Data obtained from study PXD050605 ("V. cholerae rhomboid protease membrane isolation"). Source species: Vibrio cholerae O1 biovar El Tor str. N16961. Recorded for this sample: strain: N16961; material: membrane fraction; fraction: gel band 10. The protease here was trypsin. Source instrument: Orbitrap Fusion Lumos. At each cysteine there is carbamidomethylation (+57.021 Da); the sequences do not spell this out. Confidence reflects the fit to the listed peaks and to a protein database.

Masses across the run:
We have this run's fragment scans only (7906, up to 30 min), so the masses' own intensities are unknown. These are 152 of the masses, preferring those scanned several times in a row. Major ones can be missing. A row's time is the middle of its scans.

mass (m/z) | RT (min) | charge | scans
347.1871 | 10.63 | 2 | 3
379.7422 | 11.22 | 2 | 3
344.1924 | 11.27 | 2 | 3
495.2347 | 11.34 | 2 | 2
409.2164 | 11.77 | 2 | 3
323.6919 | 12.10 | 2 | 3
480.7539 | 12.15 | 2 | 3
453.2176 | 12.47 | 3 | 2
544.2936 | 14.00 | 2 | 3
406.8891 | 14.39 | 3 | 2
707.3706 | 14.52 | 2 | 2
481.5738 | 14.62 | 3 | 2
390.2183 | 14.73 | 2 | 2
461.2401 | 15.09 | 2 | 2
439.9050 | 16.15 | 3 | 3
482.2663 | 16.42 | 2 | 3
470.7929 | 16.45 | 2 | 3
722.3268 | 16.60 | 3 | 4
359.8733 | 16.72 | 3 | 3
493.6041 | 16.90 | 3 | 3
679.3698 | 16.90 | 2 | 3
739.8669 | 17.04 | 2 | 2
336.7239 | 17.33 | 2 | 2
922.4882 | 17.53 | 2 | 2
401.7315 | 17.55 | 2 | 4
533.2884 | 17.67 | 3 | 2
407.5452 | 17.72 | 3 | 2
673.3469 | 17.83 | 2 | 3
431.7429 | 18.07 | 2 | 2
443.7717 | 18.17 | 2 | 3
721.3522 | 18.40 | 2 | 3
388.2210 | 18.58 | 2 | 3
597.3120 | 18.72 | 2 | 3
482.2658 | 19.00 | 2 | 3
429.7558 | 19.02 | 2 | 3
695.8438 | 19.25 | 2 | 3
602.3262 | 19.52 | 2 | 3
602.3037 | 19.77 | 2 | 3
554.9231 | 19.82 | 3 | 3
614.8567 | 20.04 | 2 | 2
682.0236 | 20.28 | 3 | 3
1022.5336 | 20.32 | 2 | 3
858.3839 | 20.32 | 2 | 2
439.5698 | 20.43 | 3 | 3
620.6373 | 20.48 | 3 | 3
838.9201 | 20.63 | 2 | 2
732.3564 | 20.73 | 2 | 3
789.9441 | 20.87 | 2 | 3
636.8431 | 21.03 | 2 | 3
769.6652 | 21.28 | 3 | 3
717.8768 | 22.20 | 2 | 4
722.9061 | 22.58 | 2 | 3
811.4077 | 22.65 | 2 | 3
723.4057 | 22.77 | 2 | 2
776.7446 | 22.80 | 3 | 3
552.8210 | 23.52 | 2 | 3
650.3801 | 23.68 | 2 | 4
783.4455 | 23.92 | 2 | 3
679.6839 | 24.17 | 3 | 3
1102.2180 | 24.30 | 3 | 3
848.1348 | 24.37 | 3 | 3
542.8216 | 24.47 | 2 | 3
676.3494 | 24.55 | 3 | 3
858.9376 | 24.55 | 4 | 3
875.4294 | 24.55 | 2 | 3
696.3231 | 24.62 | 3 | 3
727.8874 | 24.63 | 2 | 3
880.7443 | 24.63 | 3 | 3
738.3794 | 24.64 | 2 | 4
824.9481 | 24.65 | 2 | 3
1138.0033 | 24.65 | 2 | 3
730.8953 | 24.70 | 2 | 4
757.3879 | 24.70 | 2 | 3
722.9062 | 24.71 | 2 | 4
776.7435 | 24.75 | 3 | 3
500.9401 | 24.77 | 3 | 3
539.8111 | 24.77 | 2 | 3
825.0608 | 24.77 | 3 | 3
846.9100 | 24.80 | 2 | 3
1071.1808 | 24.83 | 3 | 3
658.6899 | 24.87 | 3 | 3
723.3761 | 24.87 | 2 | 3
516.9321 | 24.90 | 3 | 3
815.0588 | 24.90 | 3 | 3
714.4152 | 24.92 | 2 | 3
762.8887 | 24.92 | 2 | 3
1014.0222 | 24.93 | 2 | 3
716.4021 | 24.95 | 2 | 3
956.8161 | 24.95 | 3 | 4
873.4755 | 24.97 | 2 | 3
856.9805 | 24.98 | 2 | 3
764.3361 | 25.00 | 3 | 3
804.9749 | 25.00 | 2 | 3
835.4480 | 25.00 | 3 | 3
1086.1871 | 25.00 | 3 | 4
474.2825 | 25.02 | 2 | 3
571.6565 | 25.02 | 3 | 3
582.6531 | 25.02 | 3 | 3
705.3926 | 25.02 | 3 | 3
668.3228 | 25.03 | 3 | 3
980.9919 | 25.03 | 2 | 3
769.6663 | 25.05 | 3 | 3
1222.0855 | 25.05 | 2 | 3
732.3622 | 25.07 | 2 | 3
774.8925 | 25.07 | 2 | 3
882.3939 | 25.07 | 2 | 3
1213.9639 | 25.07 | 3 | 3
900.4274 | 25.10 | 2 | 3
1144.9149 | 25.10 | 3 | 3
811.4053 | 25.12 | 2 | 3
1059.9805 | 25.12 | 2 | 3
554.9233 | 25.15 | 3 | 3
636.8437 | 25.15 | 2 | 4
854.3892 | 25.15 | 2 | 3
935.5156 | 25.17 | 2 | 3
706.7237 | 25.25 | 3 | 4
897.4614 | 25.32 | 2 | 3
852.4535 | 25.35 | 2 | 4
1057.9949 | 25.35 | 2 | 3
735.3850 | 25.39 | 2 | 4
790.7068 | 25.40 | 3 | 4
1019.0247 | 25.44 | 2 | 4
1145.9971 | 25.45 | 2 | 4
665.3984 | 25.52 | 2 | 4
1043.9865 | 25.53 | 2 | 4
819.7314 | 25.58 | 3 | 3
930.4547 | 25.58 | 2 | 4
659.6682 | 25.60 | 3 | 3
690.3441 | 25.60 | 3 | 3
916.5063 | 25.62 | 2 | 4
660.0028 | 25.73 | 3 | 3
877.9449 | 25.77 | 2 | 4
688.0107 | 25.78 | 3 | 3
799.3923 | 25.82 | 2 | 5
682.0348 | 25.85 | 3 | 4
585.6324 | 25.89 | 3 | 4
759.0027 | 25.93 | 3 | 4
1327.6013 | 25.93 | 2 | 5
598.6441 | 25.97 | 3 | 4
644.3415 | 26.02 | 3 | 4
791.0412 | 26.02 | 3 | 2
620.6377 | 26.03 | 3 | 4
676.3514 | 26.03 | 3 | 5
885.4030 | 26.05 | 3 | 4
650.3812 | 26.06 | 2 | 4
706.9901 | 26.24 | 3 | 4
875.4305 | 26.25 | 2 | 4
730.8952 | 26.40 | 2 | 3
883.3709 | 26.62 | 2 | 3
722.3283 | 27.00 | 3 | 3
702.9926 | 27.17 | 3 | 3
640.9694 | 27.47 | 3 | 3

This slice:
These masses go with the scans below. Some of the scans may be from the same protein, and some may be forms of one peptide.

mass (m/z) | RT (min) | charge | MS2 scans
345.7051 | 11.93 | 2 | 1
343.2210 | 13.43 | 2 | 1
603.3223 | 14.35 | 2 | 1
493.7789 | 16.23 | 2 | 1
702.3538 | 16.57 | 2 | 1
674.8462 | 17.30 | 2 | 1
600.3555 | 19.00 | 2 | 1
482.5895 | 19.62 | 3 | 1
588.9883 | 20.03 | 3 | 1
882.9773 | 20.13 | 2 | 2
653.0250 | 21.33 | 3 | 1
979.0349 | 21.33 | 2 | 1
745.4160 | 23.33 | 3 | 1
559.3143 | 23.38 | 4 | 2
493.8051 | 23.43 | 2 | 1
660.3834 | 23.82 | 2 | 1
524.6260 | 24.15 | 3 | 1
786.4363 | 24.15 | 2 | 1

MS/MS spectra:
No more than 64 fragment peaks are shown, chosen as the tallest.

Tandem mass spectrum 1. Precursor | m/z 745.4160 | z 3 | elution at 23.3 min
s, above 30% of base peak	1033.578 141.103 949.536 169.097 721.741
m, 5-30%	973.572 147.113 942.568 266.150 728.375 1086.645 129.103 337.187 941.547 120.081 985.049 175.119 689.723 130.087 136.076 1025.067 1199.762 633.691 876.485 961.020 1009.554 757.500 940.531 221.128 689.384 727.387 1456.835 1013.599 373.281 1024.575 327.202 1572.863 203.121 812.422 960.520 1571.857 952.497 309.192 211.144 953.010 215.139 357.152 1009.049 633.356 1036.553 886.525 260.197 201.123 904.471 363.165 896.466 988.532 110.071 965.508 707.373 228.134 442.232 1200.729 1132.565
Explained peaks:
m/z 147.113: y(1)
m/z 260.197: y(2)
m/z 373.281: y(3)
m/z 757.500: y(6)
m/z 886.525: y(7)
m/z 973.572: y(8)
m/z 1086.645: y(9)
m/z 1456.835: y(12)
m/z 1571.857: y(13)
m/z 949.536: y(16)^2
m/z 985.049: y(17)^2
m/z 1033.578: y(18)^2
m/z 689.384: y(18)^3
m/z 721.741: y(19)^3
m/z 169.097: b(2)
m/z 266.150: b(3)
m/z 337.187: b(4)
m/z 129.103: y(1)-H2O
m/z 130.087: y(1)-NH3
m/z 940.531: y(16)-H2O^2
m/z 1024.575: y(18)-H2O^2
m/z 1025.067: y(18)-NH3^2
m/z 141.103: a(2)
m/z 309.192: a(4)
m/z 201.123: internal-LS
m/z 327.202: internal-PTK
m/z 442.232: internal-PTKD
m/z 689.723: y(18)^3 13C
m/z 1572.863: y(13) 13C
Hits:
1. APPAPTKDQELLSEIRDLLK: 99%

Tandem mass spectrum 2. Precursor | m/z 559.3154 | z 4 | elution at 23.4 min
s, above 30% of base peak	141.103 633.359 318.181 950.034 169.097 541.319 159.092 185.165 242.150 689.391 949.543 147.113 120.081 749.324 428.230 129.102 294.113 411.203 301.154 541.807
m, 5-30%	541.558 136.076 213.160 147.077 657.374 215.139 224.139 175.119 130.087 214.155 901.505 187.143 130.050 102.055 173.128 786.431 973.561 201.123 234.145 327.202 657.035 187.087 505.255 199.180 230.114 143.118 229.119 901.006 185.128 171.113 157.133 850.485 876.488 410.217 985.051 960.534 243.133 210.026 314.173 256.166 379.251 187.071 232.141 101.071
The same neutral mass as scan 1, in a different charge state and at about the same time. Shared peaks include scan 1's b(2), y(1), y(8), y(16)^2, y(17)^2 and y(18)^3.
Explained peaks:
m/z 147.113: y(1)
m/z 187.143: y(3)^2
m/z 379.251: y(6)^2
m/z 973.561: y(8)
m/z 786.431: y(13)^2
m/z 850.485: y(14)^2
m/z 901.006: y(15)^2
m/z 949.543: y(16)^2
m/z 633.359: y(16)^3
m/z 985.051: y(17)^2
m/z 657.035: y(17)^3
m/z 689.391: y(18)^3
m/z 541.558: y(19)^4
m/z 169.097: b(2)
m/z 129.102: y(1)-H2O
m/z 130.087: y(1)-NH3
m/z 141.103: a(2)
m/z 327.202: internal-PTK
m/z 101.071: imm. Q
m/z 102.055: imm. E
m/z 541.807: y(19)^4 13C
m/z 657.374: y(17)^3 13C
m/z 901.505: y(15)^2 13C
Hits:
1. APPAPTKDQELLSEIRDLLK: 99%

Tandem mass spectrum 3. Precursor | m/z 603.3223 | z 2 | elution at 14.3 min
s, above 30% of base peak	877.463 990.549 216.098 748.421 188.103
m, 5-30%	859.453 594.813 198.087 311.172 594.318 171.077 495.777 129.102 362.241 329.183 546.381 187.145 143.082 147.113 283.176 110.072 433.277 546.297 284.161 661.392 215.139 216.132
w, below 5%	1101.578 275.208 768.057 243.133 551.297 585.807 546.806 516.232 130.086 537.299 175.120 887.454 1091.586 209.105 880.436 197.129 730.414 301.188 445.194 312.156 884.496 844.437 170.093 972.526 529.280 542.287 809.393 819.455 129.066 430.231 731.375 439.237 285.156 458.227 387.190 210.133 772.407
Explained peaks:
m/z 147.113: y(1)
m/z 275.208: y(2)
m/z 362.241: y(3)
m/z 433.277: y(4)
m/z 661.392: y(6)
m/z 748.421: y(7)
m/z 877.463: y(8)
m/z 439.237: y(8)^2
m/z 990.549: y(9)
m/z 495.777: y(9)^2
m/z 1091.586: y(10)
m/z 546.297: y(10)^2
m/z 216.098: b(2)
m/z 329.183: b(3)
m/z 458.227: b(4)
m/z 129.102: y(1)-H2O
m/z 130.086: y(1)-NH3
m/z 730.414: y(7)-H2O
m/z 859.453: y(8)-H2O
m/z 430.231: y(8)-H2O^2
m/z 537.299: y(10)-H2O^2
m/z 198.087: b(2)-H2O
m/z 311.172: b(3)-H2O
m/z 312.156: b(3)-NH3
m/z 188.103: a(2)
m/z 301.188: a(3)
m/z 594.318: precursor-H2O^2
m/z 594.813: precursor-NH3^2
m/z 187.145: internal-TI-CO
m/z 197.129: internal-TI-H2O
m/z 215.139: internal-TI
m/z 216.132: internal-SK
m/z 243.133: internal-IE
m/z 387.190: internal-SDLA
m/z 445.194: internal-IESD
Hits:
1. NTIESDLASKK: 99%

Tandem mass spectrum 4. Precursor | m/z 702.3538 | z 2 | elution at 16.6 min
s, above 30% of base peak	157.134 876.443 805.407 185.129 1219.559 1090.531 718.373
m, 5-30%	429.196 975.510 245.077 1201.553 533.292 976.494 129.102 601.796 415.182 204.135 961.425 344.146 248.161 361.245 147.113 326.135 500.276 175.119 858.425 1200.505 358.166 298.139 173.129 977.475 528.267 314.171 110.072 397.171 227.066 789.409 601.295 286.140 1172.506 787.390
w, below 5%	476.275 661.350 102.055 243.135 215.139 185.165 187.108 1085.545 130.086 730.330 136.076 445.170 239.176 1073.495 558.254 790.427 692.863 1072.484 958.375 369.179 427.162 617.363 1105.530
Explained peaks:
m/z 147.113: y(1)
m/z 248.161: y(2)
m/z 361.245: y(3)
m/z 476.275: y(4)
m/z 533.292: y(5)
m/z 661.350: y(6)
m/z 718.373: y(7)
m/z 805.407: y(8)
m/z 876.443: y(9)
m/z 975.510: y(10)
m/z 1090.531: y(11)
m/z 185.129: b(2)
m/z 314.171: b(3)
m/z 429.196: b(4)
m/z 528.267: b(5)
m/z 129.102: y(1)-H2O
m/z 130.086: y(1)-NH3
m/z 787.390: y(8)-H2O
m/z 858.425: y(9)-H2O
m/z 157.134: a(2)
m/z 215.139: internal-LT
m/z 227.066: internal-ED-H2O
m/z 243.135: internal-IE
m/z 245.077: internal-ED
m/z 286.140: internal-DVA
m/z 326.135: internal-EDV-H2O
m/z 344.146: internal-EDV
m/z 415.182: internal-EDVA
m/z 102.055: imm. E
Hits:
1. AIEDVASGQGDLTK: 99%

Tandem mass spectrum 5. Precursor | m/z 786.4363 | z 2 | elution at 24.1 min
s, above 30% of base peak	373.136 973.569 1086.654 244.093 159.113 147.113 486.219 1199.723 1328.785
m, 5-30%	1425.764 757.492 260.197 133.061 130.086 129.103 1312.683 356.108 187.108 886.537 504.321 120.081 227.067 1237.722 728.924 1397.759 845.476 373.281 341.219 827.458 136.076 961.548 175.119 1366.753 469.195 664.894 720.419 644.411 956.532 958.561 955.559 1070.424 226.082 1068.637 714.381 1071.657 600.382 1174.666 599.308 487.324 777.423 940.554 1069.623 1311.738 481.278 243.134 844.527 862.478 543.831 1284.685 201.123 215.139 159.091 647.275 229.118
Relative to scan 1, this peptide measures about 662.37 Da lighter. Recurring here: that scan's y(1), y(2), y(3), y(6), y(7), y(8) and y(9).
Explained peaks:
m/z 147.113: y(1)
m/z 260.197: y(2)
m/z 373.281: y(3)
m/z 644.411: y(5)
m/z 757.492: y(6)
m/z 886.537: y(7)
m/z 973.569: y(8)
m/z 1086.654: y(9)
m/z 543.831: y(9)^2
m/z 1328.785: y(11)
m/z 664.894: y(11)^2
m/z 728.924: y(12)^2
m/z 244.093: b(2)
m/z 373.136: b(3)
m/z 486.219: b(4)
m/z 599.308: b(5)
m/z 1312.683: b(11)
m/z 1425.764: b(12)
m/z 129.103: y(1)-H2O
m/z 130.086: y(1)-NH3
m/z 955.559: y(8)-H2O
m/z 1068.637: y(9)-H2O
m/z 1069.623: y(9)-NH3
m/z 226.082: b(2)-H2O
m/z 227.067: b(2)-NH3
m/z 356.108: b(3)-NH3
m/z 469.195: b(4)-NH3
m/z 1284.685: a(11)
m/z 1397.759: a(12)
m/z 201.123: internal-LS
m/z 215.139: internal-EL-CO
m/z 229.118: internal-DL
m/z 243.134: internal-EL
Hits:
1. DQELLSEIRDLLK: 99%

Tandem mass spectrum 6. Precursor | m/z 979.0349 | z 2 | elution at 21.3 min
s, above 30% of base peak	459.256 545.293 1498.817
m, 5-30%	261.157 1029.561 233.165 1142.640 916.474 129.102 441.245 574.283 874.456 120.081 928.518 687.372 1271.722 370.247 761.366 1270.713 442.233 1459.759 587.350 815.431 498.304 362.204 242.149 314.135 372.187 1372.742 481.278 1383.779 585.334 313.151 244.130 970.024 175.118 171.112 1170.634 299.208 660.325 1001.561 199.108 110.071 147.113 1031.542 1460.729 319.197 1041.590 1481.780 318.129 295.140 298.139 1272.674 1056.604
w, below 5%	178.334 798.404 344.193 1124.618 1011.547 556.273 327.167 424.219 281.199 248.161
Explained peaks:
m/z 147.113: y(1)
m/z 261.157: y(2)
m/z 362.204: y(3)
m/z 459.256: y(4)
m/z 574.283: y(5)
m/z 687.372: y(6)
m/z 815.431: y(7)
m/z 928.518: y(8)
m/z 1041.590: y(9)
m/z 1170.634: y(10)
m/z 1372.742: y(12)
m/z 1459.759: y(13)
m/z 299.208: b(3)
m/z 370.247: b(4)
m/z 498.304: b(5)
m/z 585.334: b(6)
m/z 916.474: b(9)
m/z 1029.561: b(10)
m/z 1142.640: b(11)
m/z 1270.713: b(12)
m/z 1383.779: b(13)
m/z 1498.817: b(14)
m/z 129.102: y(1)-H2O
m/z 244.130: y(2)-NH3
m/z 344.193: y(3)-H2O
m/z 441.245: y(4)-H2O
m/z 442.233: y(4)-NH3
m/z 556.273: y(5)-H2O
m/z 798.404: y(7)-NH3
m/z 281.199: b(3)-H2O
m/z 481.278: b(5)-NH3
m/z 1011.547: b(10)-H2O
m/z 1124.618: b(11)-H2O
m/z 1481.780: b(14)-NH3
m/z 1001.561: a(10)
m/z 970.024: precursor-H2O^2
m/z 171.112: internal-GL
m/z 199.108: internal-PT
m/z 242.149: internal-LQ
m/z 295.140: internal-PTN-H2O
m/z 313.151: internal-PTN
m/z 314.135: internal-DPT
m/z 1271.722: b(12) 13C
Hits:
1. KGLAQSTTEILQLDPTNK: 99%

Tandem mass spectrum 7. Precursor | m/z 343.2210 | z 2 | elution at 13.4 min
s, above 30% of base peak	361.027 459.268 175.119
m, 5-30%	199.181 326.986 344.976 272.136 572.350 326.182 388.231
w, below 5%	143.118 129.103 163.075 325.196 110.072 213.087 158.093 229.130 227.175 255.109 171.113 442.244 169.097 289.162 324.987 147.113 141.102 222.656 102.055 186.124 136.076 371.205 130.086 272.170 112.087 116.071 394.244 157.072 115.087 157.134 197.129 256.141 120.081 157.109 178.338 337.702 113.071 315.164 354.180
Explained peaks: nothing assigned
Hits: no reliable match

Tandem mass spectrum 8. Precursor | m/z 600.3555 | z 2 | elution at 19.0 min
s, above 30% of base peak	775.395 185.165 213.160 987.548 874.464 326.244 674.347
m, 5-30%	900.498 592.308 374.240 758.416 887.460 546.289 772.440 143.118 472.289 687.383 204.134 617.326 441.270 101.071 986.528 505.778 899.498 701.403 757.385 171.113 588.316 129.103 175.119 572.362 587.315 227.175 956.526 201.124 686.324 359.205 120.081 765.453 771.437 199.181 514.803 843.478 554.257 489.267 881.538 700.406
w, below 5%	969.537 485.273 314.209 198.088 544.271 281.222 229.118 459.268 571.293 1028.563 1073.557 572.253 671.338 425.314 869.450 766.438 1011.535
Explained peaks:
m/z 204.134: y(2)
m/z 374.240: y(4)
m/z 489.267: y(5)
m/z 546.289: y(6)
m/z 617.326: y(7)
m/z 674.347: y(8)
m/z 775.395: y(9)
m/z 874.464: y(10)
m/z 987.548: y(11)
m/z 213.160: b(2)
m/z 326.244: b(3)
m/z 425.314: b(4)
m/z 129.103: y(1)-H2O
m/z 757.385: y(9)-H2O
m/z 969.537: y(11)-H2O
m/z 485.273: y(11)-H2O^2
m/z 185.165: a(2)
m/z 199.181: internal-IL-CO
m/z 201.124: internal-VT
m/z 227.175: internal-IL
m/z 314.209: internal-LVT
Hits:
1. VILVTGAGDGIGK: 99%
Another precursor seems to contribute: GLQGAAIDLPSR, charge 2, m/z 599.33; its peaks: b(2) 171.113, y(1) 175.119, y(3) 359.205, y(4) 472.289, y(5) 587.315, y(7) 771.437, y(9) 899.498

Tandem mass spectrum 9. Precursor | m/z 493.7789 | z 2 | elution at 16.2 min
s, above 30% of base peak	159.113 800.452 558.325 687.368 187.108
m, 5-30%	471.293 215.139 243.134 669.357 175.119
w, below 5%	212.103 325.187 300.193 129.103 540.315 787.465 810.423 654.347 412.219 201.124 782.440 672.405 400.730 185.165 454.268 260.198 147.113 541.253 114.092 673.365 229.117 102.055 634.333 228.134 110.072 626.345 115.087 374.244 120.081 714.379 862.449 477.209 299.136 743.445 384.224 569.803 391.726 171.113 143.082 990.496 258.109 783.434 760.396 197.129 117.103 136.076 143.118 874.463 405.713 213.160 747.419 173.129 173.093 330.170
Explained peaks:
m/z 147.113: y(1)
m/z 260.198: y(2)
m/z 374.244: y(3)
m/z 471.293: y(4)
m/z 558.325: y(5)
m/z 687.368: y(6)
m/z 800.452: y(7)
m/z 400.730: y(7)^2
m/z 187.108: b(2)
m/z 300.193: b(3)
m/z 129.103: y(1)-H2O
m/z 454.268: y(4)-NH3
m/z 540.315: y(5)-H2O
m/z 669.357: y(6)-H2O
m/z 782.440: y(7)-H2O
m/z 783.434: y(7)-NH3
m/z 391.726: y(7)-H2O^2
m/z 159.113: a(2)
m/z 185.165: internal-VL-CO
m/z 212.103: internal-PN
m/z 213.160: internal-VL
m/z 215.139: internal-LE-CO
m/z 228.134: internal-NL
m/z 243.134: internal-LE
m/z 299.136: internal-SPN
m/z 325.187: internal-PNL
m/z 412.219: internal-SPNL
m/z 102.055: imm. E
Hits:
1. SVLESPNLK: 99%

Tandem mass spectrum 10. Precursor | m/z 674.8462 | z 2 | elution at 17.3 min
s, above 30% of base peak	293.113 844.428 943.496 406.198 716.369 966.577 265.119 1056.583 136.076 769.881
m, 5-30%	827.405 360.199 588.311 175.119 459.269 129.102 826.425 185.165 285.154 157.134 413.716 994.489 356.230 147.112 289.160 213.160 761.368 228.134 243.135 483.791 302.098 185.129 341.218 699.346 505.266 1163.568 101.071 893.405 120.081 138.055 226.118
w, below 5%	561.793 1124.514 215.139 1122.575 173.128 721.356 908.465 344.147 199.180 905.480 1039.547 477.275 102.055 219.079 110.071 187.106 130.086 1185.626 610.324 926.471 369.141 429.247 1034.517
Explained peaks:
m/z 175.119: y(1)
m/z 289.160: y(2)
m/z 360.199: y(3)
m/z 459.269: y(4)
m/z 588.311: y(5)
m/z 716.369: y(6)
m/z 844.428: y(7)
m/z 943.496: y(8)
m/z 1056.583: y(9)
m/z 1185.626: y(10)
m/z 293.113: b(2)
m/z 406.198: b(3)
m/z 505.266: b(4)
m/z 699.346: y(6)-NH3
m/z 827.405: y(7)-NH3
m/z 413.716: y(7)-H2O^2
m/z 926.471: y(8)-NH3
m/z 1039.547: y(9)-NH3
m/z 265.119: a(2)
m/z 477.275: a(4)
m/z 185.165: internal-LV-CO
m/z 213.160: internal-LV
m/z 215.139: internal-EL-CO
m/z 228.134: internal-VQ
m/z 243.135: internal-EL
m/z 285.154: internal-VAN
m/z 341.218: internal-LVQ
m/z 101.071: imm. Q
m/z 102.055: imm. E
m/z 136.076: imm. Y
Hits:
1. YELVQQEVANR: 99%

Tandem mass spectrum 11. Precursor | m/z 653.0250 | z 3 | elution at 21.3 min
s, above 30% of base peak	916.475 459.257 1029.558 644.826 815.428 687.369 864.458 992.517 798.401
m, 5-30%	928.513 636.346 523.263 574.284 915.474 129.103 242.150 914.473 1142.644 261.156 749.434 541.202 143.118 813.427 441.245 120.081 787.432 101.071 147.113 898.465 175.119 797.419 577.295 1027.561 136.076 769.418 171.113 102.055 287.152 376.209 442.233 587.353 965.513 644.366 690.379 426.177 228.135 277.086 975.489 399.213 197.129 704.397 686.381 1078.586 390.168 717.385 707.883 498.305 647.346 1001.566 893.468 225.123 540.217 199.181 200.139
The same neutral mass as scan 6, at another charge and at about the same time. Shared peaks include scan 6's b(11), y(1), y(2), y(4), y(5), y(6), y(7) and y(8).
Explained peaks:
m/z 147.113: y(1)
m/z 261.156: y(2)
m/z 459.257: y(4)
m/z 574.284: y(5)
m/z 687.369: y(6)
m/z 815.428: y(7)
m/z 928.513: y(8)
m/z 636.346: y(11)^2
m/z 498.305: b(5)
m/z 686.381: b(7)
m/z 787.432: b(8)
m/z 916.475: b(9)
m/z 1029.558: b(10)
m/z 1142.644: b(11)
m/z 129.103: y(1)-H2O
m/z 441.245: y(4)-H2O
m/z 442.233: y(4)-NH3
m/z 797.419: y(7)-H2O
m/z 798.401: y(7)-NH3
m/z 399.213: y(7)-H2O^2
m/z 769.418: b(8)-H2O
m/z 898.465: b(9)-H2O
m/z 1001.566: a(10)
m/z 647.346: precursor-NH3^3
m/z 143.118: internal-GL-CO
m/z 171.113: internal-GL
m/z 242.150: internal-LQ
m/z 101.071: imm. Q
m/z 102.055: imm. E
Hits:
1. KGLAQSTTEILQLDPTNK: 99%

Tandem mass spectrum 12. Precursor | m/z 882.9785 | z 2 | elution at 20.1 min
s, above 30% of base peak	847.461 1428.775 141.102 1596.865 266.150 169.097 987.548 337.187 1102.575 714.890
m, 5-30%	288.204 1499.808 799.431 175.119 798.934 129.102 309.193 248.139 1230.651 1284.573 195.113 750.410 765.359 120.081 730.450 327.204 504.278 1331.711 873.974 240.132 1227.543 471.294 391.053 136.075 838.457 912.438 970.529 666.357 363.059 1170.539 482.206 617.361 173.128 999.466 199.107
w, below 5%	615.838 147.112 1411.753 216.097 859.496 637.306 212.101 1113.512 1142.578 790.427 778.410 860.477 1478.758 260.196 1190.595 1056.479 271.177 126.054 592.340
Relative to scan 1, the neutral mass is about 469.28 Da lighter. Recurring here: scan 1's b(2), b(3) and b(4). Moved by the same mass, divided by the ion's charge: scan 1's y(8) to 504.278 (y(4) here), y(9) to 617.361 (y(5) here), y(12) to 987.548 (y(8) here), y(13) to 1102.575 (y(9) here), y(16)^2 to 714.890 (y(12)^2 here).
Explained peaks:
m/z 175.119: y(1)
m/z 288.204: y(2)
m/z 504.278: y(4)
m/z 617.361: y(5)
m/z 730.450: y(6)
m/z 859.496: y(7)
m/z 987.548: y(8)
m/z 1102.575: y(9)
m/z 615.838: y(10)^2
m/z 1331.711: y(11)
m/z 666.357: y(11)^2
m/z 1428.775: y(12)
m/z 714.890: y(12)^2
m/z 1499.808: y(13)
m/z 750.410: y(13)^2
m/z 1596.865: y(14)
m/z 798.934: y(14)^2
m/z 847.461: y(15)^2
m/z 169.097: b(2)
m/z 266.150: b(3)
m/z 337.187: b(4)
m/z 778.410: b(8)
m/z 271.177: y(2)-NH3
m/z 970.529: y(8)-NH3
m/z 1411.753: y(12)-NH3
m/z 790.427: y(14)-NH3^2
m/z 838.457: y(15)-H2O^2
m/z 248.139: b(3)-H2O
m/z 141.102: a(2)
m/z 309.193: a(4)
m/z 873.974: precursor-H2O^2
m/z 195.113: internal-PP
m/z 199.107: internal-PT
m/z 327.204: internal-PTK
m/z 799.431: y(14)^2 13C
Hits:
1. APPAPTKDQELLSEIR: 99%

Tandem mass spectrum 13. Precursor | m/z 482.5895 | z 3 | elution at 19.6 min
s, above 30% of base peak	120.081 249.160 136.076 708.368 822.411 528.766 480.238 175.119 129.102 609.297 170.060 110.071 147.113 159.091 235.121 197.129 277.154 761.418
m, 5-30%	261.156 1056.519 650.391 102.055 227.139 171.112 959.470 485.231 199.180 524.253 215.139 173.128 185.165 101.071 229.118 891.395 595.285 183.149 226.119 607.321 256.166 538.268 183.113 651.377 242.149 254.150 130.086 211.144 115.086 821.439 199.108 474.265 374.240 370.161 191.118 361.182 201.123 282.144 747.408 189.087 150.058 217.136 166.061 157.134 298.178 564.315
Explained peaks:
m/z 175.119: y(1)
m/z 361.182: y(3)
m/z 524.253: y(4)
m/z 595.285: y(5)
m/z 708.368: y(6)
m/z 822.411: y(7)
m/z 959.470: y(8)
m/z 480.238: y(8)^2
m/z 1056.519: y(9)
m/z 528.766: y(9)^2
m/z 277.154: b(2)
m/z 249.160: a(2)
m/z 102.055: imm. E
m/z 110.071: imm. H
m/z 136.076: imm. Y
Hits:
1. LYIPHNLAYGER: 99%

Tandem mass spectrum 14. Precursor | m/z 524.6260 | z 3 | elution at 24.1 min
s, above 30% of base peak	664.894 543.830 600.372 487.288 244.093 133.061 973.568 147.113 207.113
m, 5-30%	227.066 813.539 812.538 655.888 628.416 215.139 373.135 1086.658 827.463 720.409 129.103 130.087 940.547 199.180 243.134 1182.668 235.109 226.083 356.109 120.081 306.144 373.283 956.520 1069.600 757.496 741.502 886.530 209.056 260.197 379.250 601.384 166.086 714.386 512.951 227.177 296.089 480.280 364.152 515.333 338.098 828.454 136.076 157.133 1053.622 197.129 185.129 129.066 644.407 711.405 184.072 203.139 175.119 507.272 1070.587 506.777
The same neutral mass as scan 5, in a different charge state and at about the same time. The peaks in common include scan 5's y(3), y(5), y(6), y(7), y(8), y(9), y(9)^2 and y(11)^2.
Explained peaks:
m/z 147.113: y(1)
m/z 260.197: y(2)
m/z 373.283: y(3)
m/z 644.407: y(5)
m/z 757.496: y(6)
m/z 379.250: y(6)^2
m/z 886.530: y(7)
m/z 973.568: y(8)
m/z 487.288: y(8)^2
m/z 1086.658: y(9)
m/z 543.830: y(9)^2
m/z 600.372: y(10)^2
m/z 664.894: y(11)^2
m/z 244.093: b(2)
m/z 373.135: b(3)
m/z 129.103: y(1)-H2O
m/z 130.087: y(1)-NH3
m/z 655.888: y(11)-H2O^2
m/z 720.409: y(12)-NH3^2
m/z 226.083: b(2)-H2O
m/z 227.066: b(2)-NH3
m/z 356.109: b(3)-NH3
m/z 199.180: internal-LL-CO
m/z 215.139: internal-EL-CO
m/z 227.177: internal-LL
m/z 243.134: internal-EL
Hits:
1. DQELLSEIRDLLK: 99%

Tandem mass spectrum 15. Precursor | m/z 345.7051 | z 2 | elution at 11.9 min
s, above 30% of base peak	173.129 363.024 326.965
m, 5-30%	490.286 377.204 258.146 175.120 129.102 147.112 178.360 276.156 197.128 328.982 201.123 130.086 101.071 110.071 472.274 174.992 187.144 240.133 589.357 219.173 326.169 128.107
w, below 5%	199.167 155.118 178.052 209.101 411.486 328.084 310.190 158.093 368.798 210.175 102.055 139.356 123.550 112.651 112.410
Explained peaks: nothing assigned
Hits: no reliable match

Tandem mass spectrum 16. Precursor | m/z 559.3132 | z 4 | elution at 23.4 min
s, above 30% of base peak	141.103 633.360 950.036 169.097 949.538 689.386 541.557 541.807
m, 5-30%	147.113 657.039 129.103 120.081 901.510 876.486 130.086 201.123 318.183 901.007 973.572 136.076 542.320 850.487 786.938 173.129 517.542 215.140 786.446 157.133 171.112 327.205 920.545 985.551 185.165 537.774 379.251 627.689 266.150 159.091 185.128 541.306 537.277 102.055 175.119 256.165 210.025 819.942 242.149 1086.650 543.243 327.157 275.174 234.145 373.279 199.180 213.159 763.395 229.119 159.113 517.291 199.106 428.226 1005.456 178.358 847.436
The same neutral mass as scan 1, at another charge and at about the same time. Recurring here: scan 1's b(2), b(3), y(1), y(3), y(8), y(9), y(16)^2 and y(18)^3.
Explained peaks:
m/z 147.113: y(1)
m/z 373.279: y(3)
m/z 379.251: y(6)^2
m/z 973.572: y(8)
m/z 1086.650: y(9)
m/z 786.446: y(13)^2
m/z 850.487: y(14)^2
m/z 901.007: y(15)^2
m/z 949.538: y(16)^2
m/z 633.360: y(16)^3
m/z 657.039: y(17)^3
m/z 689.386: y(18)^3
m/z 517.291: y(18)^4
m/z 541.557: y(19)^4
m/z 169.097: b(2)
m/z 266.150: b(3)
m/z 129.103: y(1)-H2O
m/z 130.086: y(1)-NH3
m/z 141.103: a(2)
m/z 171.112: internal-PT-CO
m/z 173.129: internal-LS-CO
m/z 199.106: internal-PT
m/z 201.123: internal-LS
m/z 229.119: internal-DL
m/z 327.205: internal-PTK
m/z 102.055: imm. E
m/z 517.542: y(18)^4 13C
m/z 541.807: y(19)^4 13C
m/z 901.510: y(15)^2 13C
m/z 950.036: y(16)^2 13C
Hits:
1. APPAPTKDQELLSEIRDLLK: 99%

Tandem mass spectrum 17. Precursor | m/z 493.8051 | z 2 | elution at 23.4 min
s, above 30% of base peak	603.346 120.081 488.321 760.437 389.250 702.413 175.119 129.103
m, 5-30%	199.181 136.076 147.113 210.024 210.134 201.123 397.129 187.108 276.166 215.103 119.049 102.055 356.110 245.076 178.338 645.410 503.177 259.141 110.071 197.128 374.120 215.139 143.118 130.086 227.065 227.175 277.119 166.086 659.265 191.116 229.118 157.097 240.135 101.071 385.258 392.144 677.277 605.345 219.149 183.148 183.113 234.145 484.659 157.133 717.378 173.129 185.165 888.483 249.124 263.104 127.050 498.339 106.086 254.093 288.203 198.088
Explained peaks:
m/z 175.119: y(1)
m/z 288.203: y(2)
m/z 385.258: y(3)
m/z 498.339: y(4)
m/z 645.410: y(5)
m/z 760.437: y(6)
m/z 227.175: b(2)
m/z 199.181: a(2)
m/z 120.081: imm. F
Hits:
1. LLDFLPIR: 99%
Another precursor seems to contribute: EDEFVGVVDVLTR, charge 3, m/z 493.26; its peaks: b(2) 245.076, y(2) 276.166, b(3) 374.120, y(3) 389.250, y(4) 488.321, y(5) 603.346, b(6) 677.277, y(6) 702.413

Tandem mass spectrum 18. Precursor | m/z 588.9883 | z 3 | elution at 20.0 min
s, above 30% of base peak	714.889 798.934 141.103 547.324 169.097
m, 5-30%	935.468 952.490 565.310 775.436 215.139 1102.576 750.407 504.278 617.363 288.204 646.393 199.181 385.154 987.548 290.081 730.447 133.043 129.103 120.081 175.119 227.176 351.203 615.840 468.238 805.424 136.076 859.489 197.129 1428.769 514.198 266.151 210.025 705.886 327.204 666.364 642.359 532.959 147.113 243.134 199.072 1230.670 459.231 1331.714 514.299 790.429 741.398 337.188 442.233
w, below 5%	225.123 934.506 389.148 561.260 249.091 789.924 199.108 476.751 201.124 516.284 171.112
Same neutral mass as scan 12, in a different charge state and at about the same time. Recurring here: scan 12's y(9), y(10)^2, y(11), y(11)^2, y(12), y(12)^2, y(13)^2 and y(14)^2.
Explained peaks:
m/z 175.119: y(1)
m/z 288.204: y(2)
m/z 504.278: y(4)
m/z 617.363: y(5)
m/z 730.447: y(6)
m/z 859.489: y(7)
m/z 987.548: y(8)
m/z 1102.576: y(9)
m/z 1230.670: y(10)
m/z 615.840: y(10)^2
m/z 1331.714: y(11)
m/z 666.364: y(11)^2
m/z 1428.769: y(12)
m/z 714.889: y(12)^2
m/z 750.407: y(13)^2
m/z 798.934: y(14)^2
m/z 532.959: y(14)^3
m/z 565.310: y(15)^3
m/z 169.097: b(2)
m/z 266.151: b(3)
m/z 337.188: b(4)
m/z 705.886: y(12)-H2O^2
m/z 741.398: y(13)-H2O^2
m/z 789.924: y(14)-H2O^2
m/z 141.103: a(2)
m/z 171.112: internal-PT-CO
m/z 199.108: internal-PT
m/z 199.181: internal-LL-CO
m/z 201.124: internal-LS
m/z 227.176: internal-LL
m/z 327.204: internal-PTK
m/z 442.233: internal-PTKD
m/z 790.429: y(14)-H2O^2 13C
Hits:
1. APPAPTKDQELLSEIR: 99%
Another precursor seems to contribute: ELCEVPVGFK, charge 2, m/z 589.30; its peaks: y(1) 147.113, b(2) 243.134, y(3) 351.203, y(5) 547.324, y(6) 646.393, y(7) 775.436, y(8) 935.468

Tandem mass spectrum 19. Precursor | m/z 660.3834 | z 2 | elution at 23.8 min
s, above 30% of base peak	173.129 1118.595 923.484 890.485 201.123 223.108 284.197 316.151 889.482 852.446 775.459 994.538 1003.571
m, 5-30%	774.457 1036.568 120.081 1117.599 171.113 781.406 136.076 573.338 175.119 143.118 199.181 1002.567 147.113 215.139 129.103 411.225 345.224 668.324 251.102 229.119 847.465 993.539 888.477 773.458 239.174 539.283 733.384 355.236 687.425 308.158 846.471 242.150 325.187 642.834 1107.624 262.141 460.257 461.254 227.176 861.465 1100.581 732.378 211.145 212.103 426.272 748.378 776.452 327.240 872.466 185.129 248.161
Explained peaks:
m/z 147.113: y(1)
m/z 248.161: y(2)
m/z 411.225: y(3)
m/z 539.283: y(4)
m/z 668.324: y(5)
m/z 781.406: y(6)
m/z 852.446: y(7)
m/z 923.484: y(8)
m/z 1036.568: y(9)
m/z 171.113: b(2)
m/z 284.197: b(3)
m/z 129.103: y(1)-H2O
m/z 143.118: a(2)
m/z 136.076: imm. Y
Hits:
1. GLLIAALEQYTK: 99%
Another precursor seems to contribute: SLDLDSIIDAVR, charge 2, m/z 658.86; its peaks: y(1) 175.119, b(2) 201.123, b(3) 316.151, y(3) 345.224, y(5) 573.338, y(8) 888.477

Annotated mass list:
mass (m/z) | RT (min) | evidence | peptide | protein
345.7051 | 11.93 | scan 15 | unlabelled | -
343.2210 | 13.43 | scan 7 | unlabelled | -
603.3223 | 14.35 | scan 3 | NTIESDLASKK | Methyl-accepting chemotaxis protein (Q9KQ43)
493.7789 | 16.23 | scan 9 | SVLESPNLK | Methyl-accepting chemotaxis protein (Q9KQ43)
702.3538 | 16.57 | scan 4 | AIEDVASGQGDLTK | Methyl-accepting chemotaxis protein (Q9KQ43)
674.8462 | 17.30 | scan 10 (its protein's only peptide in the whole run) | YELVQQEVANR | General secretion pathway protein B, putative (Q9KPC8) (rests on one peptide)
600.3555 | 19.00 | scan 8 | VILVTGAGDGIGK | Oxidoreductase, short-chain dehydrogenase/reductase family (Q9KT46)
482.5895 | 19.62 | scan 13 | LYIPHNLAYGER | Peptidyl-prolyl cis-trans isomerase (Q9KP11)
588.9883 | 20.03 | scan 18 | APPAPTKDQELLSEIR | mscL
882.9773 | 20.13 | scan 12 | APPAPTKDQELLSEIR | mscL
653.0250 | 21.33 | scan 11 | KGLAQSTTEILQLDPTNK | Methyl-accepting chemotaxis protein (Q9KQ43)
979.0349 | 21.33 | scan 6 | KGLAQSTTEILQLDPTNK | Methyl-accepting chemotaxis protein (Q9KQ43)
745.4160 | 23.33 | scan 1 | APPAPTKDQELLSEIRDLLK | mscL
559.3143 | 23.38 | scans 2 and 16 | APPAPTKDQELLSEIRDLLK | mscL
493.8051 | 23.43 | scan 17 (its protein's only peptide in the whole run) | LLDFLPIR | fruR (rests on one peptide)
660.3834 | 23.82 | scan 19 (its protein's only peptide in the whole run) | GLLIAALEQYTK | Transcriptional regulator, TetR family (Q9KKV1) (rests on one peptide)
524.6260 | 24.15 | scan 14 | DQELLSEIRDLLK | mscL
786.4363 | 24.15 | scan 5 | DQELLSEIRDLLK | mscL

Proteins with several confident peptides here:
- Scans 1, 2, 5, 12, 14, 16 and 18: 3 peptides of Large-conductance mechanosensitive channel (mscL, Q9KLX9). These scans cover residues 112-131 of its 136 residues.
- Scans 3, 4, 6, 9 and 11: 4 peptides of Methyl-accepting chemotaxis protein (VC_2161, Q9KQ43). These scans cover residues 51-78, 83-91 and 304-317 of its 623 residues.